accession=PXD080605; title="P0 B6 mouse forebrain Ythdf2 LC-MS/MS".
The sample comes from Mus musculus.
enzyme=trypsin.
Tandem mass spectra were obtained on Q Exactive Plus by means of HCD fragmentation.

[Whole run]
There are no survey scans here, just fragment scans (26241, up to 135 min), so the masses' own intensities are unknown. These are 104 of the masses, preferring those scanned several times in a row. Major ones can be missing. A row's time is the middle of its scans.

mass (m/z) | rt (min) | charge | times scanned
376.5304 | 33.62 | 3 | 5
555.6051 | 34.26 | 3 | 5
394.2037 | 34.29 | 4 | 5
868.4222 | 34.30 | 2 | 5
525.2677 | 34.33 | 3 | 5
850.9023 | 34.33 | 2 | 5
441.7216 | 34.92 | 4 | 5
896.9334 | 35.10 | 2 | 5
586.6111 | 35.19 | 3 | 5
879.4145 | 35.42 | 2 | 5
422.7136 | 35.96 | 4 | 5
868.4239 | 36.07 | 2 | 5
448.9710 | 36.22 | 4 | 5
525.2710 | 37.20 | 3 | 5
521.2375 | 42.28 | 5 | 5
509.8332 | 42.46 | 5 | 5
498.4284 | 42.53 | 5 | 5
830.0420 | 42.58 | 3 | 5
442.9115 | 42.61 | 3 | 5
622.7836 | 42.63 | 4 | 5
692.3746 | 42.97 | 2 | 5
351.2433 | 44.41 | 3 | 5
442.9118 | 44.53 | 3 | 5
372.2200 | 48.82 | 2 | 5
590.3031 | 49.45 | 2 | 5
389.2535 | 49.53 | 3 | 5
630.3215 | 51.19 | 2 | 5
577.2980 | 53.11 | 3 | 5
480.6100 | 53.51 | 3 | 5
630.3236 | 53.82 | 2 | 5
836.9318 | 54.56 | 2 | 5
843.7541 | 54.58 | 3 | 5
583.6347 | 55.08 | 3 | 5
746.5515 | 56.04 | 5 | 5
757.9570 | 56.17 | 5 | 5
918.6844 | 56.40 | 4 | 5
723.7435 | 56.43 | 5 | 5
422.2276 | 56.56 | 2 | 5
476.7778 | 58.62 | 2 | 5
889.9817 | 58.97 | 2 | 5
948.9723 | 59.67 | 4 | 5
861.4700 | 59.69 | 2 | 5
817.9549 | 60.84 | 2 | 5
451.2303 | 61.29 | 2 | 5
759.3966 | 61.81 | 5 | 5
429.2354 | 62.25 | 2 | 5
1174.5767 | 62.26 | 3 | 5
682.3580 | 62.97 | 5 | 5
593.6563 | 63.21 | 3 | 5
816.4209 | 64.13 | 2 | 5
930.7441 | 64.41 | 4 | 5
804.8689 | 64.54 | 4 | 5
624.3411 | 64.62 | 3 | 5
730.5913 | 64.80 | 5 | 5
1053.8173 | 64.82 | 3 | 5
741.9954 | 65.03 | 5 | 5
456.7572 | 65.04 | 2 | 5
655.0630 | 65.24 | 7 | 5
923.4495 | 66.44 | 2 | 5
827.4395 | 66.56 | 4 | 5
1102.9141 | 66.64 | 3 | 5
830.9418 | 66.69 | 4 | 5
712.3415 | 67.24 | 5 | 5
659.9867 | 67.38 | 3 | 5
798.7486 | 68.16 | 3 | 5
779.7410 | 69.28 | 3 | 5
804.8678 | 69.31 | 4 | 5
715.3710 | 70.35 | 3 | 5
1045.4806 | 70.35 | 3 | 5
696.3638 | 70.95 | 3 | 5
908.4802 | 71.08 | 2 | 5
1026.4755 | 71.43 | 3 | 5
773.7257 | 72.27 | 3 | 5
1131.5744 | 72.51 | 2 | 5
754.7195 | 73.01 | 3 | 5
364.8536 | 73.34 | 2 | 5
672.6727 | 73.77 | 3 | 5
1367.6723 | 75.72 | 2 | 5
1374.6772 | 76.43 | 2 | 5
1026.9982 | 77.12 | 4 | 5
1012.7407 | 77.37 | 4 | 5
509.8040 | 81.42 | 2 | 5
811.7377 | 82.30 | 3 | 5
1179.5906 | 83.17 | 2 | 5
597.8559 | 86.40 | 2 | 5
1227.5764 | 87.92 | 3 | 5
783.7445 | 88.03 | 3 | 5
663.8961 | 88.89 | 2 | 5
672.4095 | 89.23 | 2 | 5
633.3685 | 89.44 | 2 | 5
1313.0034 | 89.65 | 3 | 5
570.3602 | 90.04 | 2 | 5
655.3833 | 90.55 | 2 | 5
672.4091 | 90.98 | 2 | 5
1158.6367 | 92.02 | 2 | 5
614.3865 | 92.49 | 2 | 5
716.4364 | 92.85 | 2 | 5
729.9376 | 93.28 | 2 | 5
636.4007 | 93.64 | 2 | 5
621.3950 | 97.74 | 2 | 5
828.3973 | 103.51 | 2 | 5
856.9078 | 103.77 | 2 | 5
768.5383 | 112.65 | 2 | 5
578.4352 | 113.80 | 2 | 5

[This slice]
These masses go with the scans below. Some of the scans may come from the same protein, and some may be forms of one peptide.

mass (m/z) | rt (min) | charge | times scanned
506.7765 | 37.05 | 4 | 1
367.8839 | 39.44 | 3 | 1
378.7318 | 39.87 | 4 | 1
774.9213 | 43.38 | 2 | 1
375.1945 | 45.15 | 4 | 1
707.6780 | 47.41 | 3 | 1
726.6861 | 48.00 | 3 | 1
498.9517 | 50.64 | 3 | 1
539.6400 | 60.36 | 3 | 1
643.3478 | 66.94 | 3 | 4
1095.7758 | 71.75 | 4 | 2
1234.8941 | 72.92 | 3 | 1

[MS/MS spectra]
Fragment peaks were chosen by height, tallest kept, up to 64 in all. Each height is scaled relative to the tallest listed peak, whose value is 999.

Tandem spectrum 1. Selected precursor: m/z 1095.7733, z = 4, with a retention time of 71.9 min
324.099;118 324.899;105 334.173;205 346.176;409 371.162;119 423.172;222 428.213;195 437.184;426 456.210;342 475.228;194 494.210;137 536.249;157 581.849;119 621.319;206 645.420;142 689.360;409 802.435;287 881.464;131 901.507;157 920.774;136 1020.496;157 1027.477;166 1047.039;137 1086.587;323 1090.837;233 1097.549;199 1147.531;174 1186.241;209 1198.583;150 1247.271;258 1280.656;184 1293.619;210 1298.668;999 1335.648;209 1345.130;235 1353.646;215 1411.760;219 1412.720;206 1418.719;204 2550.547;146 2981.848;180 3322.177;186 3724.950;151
Assignment: LC[Carbamidomethyl]YVALDFEQEM[Oxidation]VTAAASSSLERSYELPDGQVITIGNER at M+2
Chance of being right: 0.35
Next best: LC[Carbamidomethyl]YVALDFEQ[Deamidated]EM[Oxidation]VTAAASSSLERSYELPDGQVITIGNER at M+1, probability 0.20; something unlisted, probability 0.45
The 1 Da shift has two readings: isotope or deamidation.
Fragment annotation for the leading candidate:
- 334.173: internal-YVA
- 437.184: b3
- 475.228: y4
- 536.249: b4
- 689.360: y6
- 802.435: y7
- 901.507: y8
- 1086.587: y10
- 1280.656: y12-H2O
- 1298.668: y12
- 1411.760: y13

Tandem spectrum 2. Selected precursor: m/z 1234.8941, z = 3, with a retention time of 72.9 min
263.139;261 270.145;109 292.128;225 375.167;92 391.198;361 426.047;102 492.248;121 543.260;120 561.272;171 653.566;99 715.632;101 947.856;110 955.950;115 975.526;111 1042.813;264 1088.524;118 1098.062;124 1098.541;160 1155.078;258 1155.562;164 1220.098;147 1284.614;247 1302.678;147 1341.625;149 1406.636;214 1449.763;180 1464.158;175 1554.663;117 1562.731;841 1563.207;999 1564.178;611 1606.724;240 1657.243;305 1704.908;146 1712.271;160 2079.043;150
Assignment: VYQTSPTDEDEEDDESSAAALFTSELLRQEQAK
Chance of being right: 0.90
Fragment annotation:
- 263.139: b2
- 391.198: b3
- 492.248: b4
- 561.272: b5-H2O
- 975.526: y18^2+
- 1155.078: y21^2+
- 1302.678: y11
- 1341.625: y24^2+
- 1449.763: y12
- 1562.731: y28^2+
- 1704.908: y15
- 1712.271: y31-NH3^2+
- 2079.043: y19

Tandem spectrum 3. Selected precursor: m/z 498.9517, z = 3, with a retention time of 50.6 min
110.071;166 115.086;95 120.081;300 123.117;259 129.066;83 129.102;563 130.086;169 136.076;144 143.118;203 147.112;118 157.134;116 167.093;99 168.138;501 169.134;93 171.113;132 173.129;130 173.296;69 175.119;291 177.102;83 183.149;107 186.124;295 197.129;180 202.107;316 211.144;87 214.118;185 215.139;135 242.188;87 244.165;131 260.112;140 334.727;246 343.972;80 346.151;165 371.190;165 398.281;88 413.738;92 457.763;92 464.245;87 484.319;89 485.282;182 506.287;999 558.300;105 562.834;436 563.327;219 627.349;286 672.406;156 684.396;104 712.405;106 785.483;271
Assignment: AGLELPLSRPQSAR
Chance of being right: 0.99
Fragment annotation:
- 129.066: b2
- 175.119: y1
- 371.190: b4
- 457.763: y8^2+
- 506.287: y9^2+
- 558.300: y5
- 562.834: y10^2+
- 563.327: b6-H2O
- 627.349: y11^2+
- 712.405: y13^2+

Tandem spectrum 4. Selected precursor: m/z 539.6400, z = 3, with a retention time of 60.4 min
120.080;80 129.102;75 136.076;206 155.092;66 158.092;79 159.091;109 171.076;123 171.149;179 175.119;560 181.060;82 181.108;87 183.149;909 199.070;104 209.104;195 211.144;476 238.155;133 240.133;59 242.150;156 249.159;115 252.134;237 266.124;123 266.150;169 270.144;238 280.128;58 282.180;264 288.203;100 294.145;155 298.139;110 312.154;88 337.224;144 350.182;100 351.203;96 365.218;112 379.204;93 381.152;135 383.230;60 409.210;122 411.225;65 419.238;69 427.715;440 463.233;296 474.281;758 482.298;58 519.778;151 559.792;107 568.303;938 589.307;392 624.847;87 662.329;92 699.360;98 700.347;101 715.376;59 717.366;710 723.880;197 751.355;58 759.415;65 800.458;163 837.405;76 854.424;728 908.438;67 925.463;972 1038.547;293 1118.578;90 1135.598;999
Assignment: M[Oxidation]AEARRLPPPLPPR
Chance of being right: 0.90
Fragment annotation:
- 158.092: y1-NH3
- 175.119: y1
- 519.778: b9^2+
- 559.792: b10-NH3^2+
- 568.303: b10^2+
- 624.847: b11^2+
- 1038.547: b9
- 1118.578: b10-NH3
- 1135.598: b10

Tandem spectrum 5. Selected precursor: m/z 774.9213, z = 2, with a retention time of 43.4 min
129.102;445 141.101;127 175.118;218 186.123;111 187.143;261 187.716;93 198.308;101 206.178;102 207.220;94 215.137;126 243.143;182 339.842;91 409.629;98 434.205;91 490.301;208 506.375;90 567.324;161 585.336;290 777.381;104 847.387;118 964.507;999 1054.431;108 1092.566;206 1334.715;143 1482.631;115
Assignment: TLGGKQPVYDTTIR
Chance of being right: 0.90
Fragment annotation:
- 175.118: y1
- 186.123: internal-GK
- 187.143: a2
- 215.137: b2
- 243.143: internal-GGK
- 490.301: y4
- 567.324: b6-H2O
- 585.336: b6
- 964.507: y8
- 1092.566: y9
- 1334.715: y12

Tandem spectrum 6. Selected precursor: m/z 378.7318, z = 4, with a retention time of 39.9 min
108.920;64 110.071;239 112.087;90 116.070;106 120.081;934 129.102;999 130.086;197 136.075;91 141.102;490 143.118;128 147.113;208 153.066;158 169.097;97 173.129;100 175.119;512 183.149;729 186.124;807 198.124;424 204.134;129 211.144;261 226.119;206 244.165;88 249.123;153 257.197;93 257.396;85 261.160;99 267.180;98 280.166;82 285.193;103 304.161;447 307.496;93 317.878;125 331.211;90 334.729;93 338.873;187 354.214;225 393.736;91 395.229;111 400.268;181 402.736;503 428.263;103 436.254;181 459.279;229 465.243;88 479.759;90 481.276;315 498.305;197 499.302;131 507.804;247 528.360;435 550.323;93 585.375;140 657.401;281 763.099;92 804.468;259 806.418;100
Assignment: [Carbamidomethyl]-KVVNPLFEKRPK
Chance of being right: 0.80
Next best: K[Carbamidomethyl]VVNPLFEKRPK, probability 0.10
Localization is not certain.
Fragment annotation for the leading candidate:
- 112.087: imm. R-NH3
- 120.081: imm. F
- 129.102: y1-H2O
- 130.086: y1-NH3
- 147.113: y1
- 183.149: internal-PL-CO
- 186.124: b1
- 211.144: internal-PL
- 244.165: y2
- 257.197: a2
- 261.160: internal-LF
- 267.180: b2-H2O
- 285.193: b2
- 338.873: y8^3+
- 393.736: y6-H2O^2+
- 400.268: y3
- 402.736: y6^2+
- 428.263: b7^2+
- 459.279: y7^2+
- 481.276: b4-NH3
- 498.305: b4
- 499.302: y8-NH3^2+
- 507.804: y8^2+
- 528.360: y4
- 657.401: y5
- 804.468: y6

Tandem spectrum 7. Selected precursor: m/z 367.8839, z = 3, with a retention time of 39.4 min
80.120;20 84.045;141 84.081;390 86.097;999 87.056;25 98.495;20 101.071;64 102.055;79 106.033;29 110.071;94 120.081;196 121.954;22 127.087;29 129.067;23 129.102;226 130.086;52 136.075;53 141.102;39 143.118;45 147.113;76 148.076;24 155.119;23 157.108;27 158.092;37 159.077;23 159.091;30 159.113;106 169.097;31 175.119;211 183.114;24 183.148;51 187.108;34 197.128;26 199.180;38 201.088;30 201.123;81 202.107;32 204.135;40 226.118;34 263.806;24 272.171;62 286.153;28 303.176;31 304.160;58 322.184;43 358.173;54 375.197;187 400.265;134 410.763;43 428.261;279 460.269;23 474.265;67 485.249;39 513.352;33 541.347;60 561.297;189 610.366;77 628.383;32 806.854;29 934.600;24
Assignment: RISAISVAER
Chance of being right: 0.99
Fragment annotation:
- 84.045: imm. E-H2O
- 86.097: imm. L/I
- 102.055: imm. E
- 127.087: b2-NH3^2+
- 157.108: y1-H2O
- 158.092: y1-NH3
- 159.077: internal-SA
- 159.113: internal-SV-CO
- 169.097: internal-SV-H2O
- 175.119: y1
- 183.114: internal-IS-H2O
- 187.108: internal-SV
- 201.088: internal-AE
- 201.123: internal-IS
- 286.153: y2-H2O
- 304.160: y2
- 358.173: y3-NH3
- 375.197: y3
- 400.265: a4
- 428.261: b4
- 474.265: y4
- 513.352: a5
- 541.347: b5
- 561.297: y5
- 610.366: b6-H2O
- 628.383: b6

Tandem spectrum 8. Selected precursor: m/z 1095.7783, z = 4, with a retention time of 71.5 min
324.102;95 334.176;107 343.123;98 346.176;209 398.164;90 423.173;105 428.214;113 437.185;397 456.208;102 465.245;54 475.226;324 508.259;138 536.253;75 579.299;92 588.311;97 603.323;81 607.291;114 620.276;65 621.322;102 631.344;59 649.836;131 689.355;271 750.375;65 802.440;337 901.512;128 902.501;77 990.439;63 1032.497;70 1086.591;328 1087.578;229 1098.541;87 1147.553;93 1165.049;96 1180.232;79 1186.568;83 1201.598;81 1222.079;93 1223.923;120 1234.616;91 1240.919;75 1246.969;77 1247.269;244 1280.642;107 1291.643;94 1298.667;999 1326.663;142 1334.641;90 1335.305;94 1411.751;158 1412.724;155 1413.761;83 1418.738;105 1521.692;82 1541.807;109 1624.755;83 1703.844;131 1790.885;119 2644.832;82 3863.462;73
Assignment: LC[Carbamidomethyl]YVALDFEQEM[Oxidation]VTAAASSSLERSYELPDGQVITIGNER at M+2
Chance of being right: 0.85
Next best: something unlisted, probability 0.15
Fragment annotation:
- 324.102: internal-C[Carbamidomethyl]Y
- 334.176: internal-YVA
- 398.164: internal-PDGQ
- 437.185: b3
- 475.226: y4
- 508.259: a4
- 536.253: b4
- 588.311: y5
- 607.291: b5
- 649.836: y12^2+
- 689.355: y6
- 802.440: y7
- 901.512: y8
- 1086.591: y10
- 1280.642: y12-H2O
- 1298.667: y12
- 1411.751: y13
- 1703.844: y15
- 1790.885: y16

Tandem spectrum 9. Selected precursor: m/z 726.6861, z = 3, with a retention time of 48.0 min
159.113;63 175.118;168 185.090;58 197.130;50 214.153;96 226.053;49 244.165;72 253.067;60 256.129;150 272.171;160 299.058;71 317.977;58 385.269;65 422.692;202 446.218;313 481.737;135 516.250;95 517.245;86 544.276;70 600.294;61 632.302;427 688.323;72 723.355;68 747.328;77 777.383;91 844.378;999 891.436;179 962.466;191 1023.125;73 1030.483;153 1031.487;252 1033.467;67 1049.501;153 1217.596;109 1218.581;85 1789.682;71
Assignment: [Carbamidomethyl]-ALRTDYNASVSVPDSSGPER
Chance of being right: 0.30
Next best: something unlisted, probability 0.70
Fragment annotation:
- 175.118: y1
- 197.130: internal-VP
- 214.153: a2
- 422.692: y8^2+
- 446.218: b7^2+
- 481.737: b8^2+
- 516.250: b9-H2O^2+
- 632.302: y6
- 747.328: y7
- 777.383: b6
- 844.378: y8
- 891.436: b7
- 962.466: b8
- 1030.483: y10
- 1031.487: b9-H2O
- 1049.501: b9
- 1217.596: b11-H2O
- 1218.581: b11-NH3

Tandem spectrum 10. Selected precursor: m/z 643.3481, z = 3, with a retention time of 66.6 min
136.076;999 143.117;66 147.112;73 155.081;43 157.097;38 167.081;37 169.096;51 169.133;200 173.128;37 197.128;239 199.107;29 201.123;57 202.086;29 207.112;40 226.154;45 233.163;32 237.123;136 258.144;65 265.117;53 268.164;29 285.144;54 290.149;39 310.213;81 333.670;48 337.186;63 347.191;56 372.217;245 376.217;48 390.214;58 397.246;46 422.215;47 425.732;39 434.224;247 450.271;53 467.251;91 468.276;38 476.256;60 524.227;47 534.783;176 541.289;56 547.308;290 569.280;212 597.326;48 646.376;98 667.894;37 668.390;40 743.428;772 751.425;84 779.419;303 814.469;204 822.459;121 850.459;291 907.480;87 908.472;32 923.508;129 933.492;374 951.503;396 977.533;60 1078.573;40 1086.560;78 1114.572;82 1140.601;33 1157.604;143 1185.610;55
Assignment: unknown

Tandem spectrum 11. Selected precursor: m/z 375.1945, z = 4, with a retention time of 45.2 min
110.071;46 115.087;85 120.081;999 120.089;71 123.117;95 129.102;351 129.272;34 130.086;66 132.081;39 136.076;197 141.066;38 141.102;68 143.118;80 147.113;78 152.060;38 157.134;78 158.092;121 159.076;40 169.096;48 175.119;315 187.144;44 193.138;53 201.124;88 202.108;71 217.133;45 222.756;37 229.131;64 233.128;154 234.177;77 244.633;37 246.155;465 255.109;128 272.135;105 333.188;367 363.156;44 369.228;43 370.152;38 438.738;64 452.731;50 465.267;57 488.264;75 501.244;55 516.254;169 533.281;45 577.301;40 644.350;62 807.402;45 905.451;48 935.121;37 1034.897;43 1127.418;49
Assignment: DRPFKPYNFSAR
Chance of being right: 0.99
Fragment annotation:
- 120.081: imm. F
- 136.076: imm. Y
- 141.066: internal-SA-H2O
- 158.092: y1-NH3
- 159.076: internal-SA
- 175.119: y1
- 229.131: y2-NH3
- 246.155: y2
- 255.109: b2-NH3
- 272.135: b2
- 333.188: y3
- 452.731: b7^2+
- 488.264: a4
- 501.244: b8-NH3^2+
- 516.254: b4
- 644.350: b5

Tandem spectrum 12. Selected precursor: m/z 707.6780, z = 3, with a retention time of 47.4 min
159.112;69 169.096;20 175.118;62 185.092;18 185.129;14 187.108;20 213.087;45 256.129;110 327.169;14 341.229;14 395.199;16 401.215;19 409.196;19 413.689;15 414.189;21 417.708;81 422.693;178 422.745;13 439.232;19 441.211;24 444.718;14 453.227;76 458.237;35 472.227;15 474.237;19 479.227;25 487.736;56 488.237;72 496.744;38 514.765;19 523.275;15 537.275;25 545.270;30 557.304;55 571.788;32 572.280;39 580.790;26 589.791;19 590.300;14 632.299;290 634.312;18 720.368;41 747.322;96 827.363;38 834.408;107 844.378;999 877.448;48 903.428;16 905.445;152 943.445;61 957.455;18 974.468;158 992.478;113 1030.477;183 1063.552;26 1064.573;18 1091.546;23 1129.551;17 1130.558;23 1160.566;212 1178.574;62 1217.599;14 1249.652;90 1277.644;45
Assignment: ALRTDYNASVSVPDSSGPER
Chance of being right: 0.99
Fragment annotation:
- 159.112: internal-SV-CO
- 169.096: internal-SV-H2O
- 175.118: y1
- 185.092: internal-PD-CO
- 185.129: b2
- 187.108: internal-SV
- 213.087: internal-PD
- 341.229: b3
- 401.215: y3
- 409.196: b7-NH3^2+
- 413.689: y8-H2O^2+
- 417.708: b7^2+
- 422.693: y8^2+
- 441.211: y4-NH3
- 444.718: b8-NH3^2+
- 453.227: b8^2+
- 458.237: y4
- 472.227: y9^2+
- 487.736: b9-H2O^2+
- 496.744: b9^2+
- 537.275: b10-H2O^2+
- 545.270: y5
- 557.304: b5
- 580.790: b11-H2O^2+
- 589.791: b11^2+
- 632.299: y6
- 720.368: b6
- 747.322: y7
- 834.408: b7
- 844.378: y8
- 877.448: a8
- 905.445: b8
- 943.445: y9
- 974.468: b9-H2O
- 992.478: b9
- 1030.477: y10
- 1063.552: a10
- 1091.546: b10
- 1129.551: y11
- 1130.558: y11 isotope
- 1160.566: b11-H2O
- 1178.574: b11
- 1249.652: a12
- 1277.644: b12

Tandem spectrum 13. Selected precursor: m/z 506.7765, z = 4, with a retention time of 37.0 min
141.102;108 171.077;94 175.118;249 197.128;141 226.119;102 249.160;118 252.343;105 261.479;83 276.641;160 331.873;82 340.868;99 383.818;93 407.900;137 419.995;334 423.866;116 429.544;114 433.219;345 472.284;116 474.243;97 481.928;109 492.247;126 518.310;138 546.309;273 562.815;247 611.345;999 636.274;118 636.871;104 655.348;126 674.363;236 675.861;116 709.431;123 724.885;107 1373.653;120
Assignment: REFIQEPAKNRPGPQTR
Chance of being right: 0.90
Fragment annotation:
- 175.118: y1
- 226.119: internal-PQ
- 407.900: y11^3+
- 433.219: b3
- 518.310: a4
- 546.309: b4
- 562.815: y10^2+
- 611.345: y11^2+
- 655.348: y6
- 674.363: b5
- 675.861: y12^2+
- 724.885: b12-H2O^2+

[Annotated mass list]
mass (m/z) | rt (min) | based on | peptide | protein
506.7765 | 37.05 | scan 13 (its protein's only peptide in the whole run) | REFIQEPAKNRPGPQTR | Prmt5 (rests on one peptide)
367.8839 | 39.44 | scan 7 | RISAISVAER | Dhx57 (or a close relative)
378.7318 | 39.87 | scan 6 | [Carbamidomethyl]-KVVNPLFEKRPK (site uncertain) | Rpl7a
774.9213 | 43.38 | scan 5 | TLGGKQPVYDTTIR | Macf1
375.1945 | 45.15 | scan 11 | DRPFKPYNFSAR | Farsa
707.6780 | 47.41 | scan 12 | ALRTDYNASVSVPDSSGPER | Hnrnpk
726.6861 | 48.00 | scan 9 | [Carbamidomethyl]-ALRTDYNASVSVPDSSGPER (only a guess) | Hnrnpk, if the peptide is right
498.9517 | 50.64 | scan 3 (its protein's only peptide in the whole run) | AGLELPLSRPQSAR | Apc2 (rests on one peptide)
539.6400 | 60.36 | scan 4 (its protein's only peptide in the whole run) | M[Oxidation]AEARRLPPPLPPR | Hsh2d (rests on one peptide)
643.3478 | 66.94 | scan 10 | unknown | -
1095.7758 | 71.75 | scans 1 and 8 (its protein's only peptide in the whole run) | LC[Carbamidomethyl]YVALDFEQEM[Oxidation]VTAAASSSLERSYELPDGQVITIGNER at M+2 | Actbl2 (rests on one peptide)
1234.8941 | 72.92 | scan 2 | VYQTSPTDEDEEDDESSAAALFTSELLRQEQAK | Tnik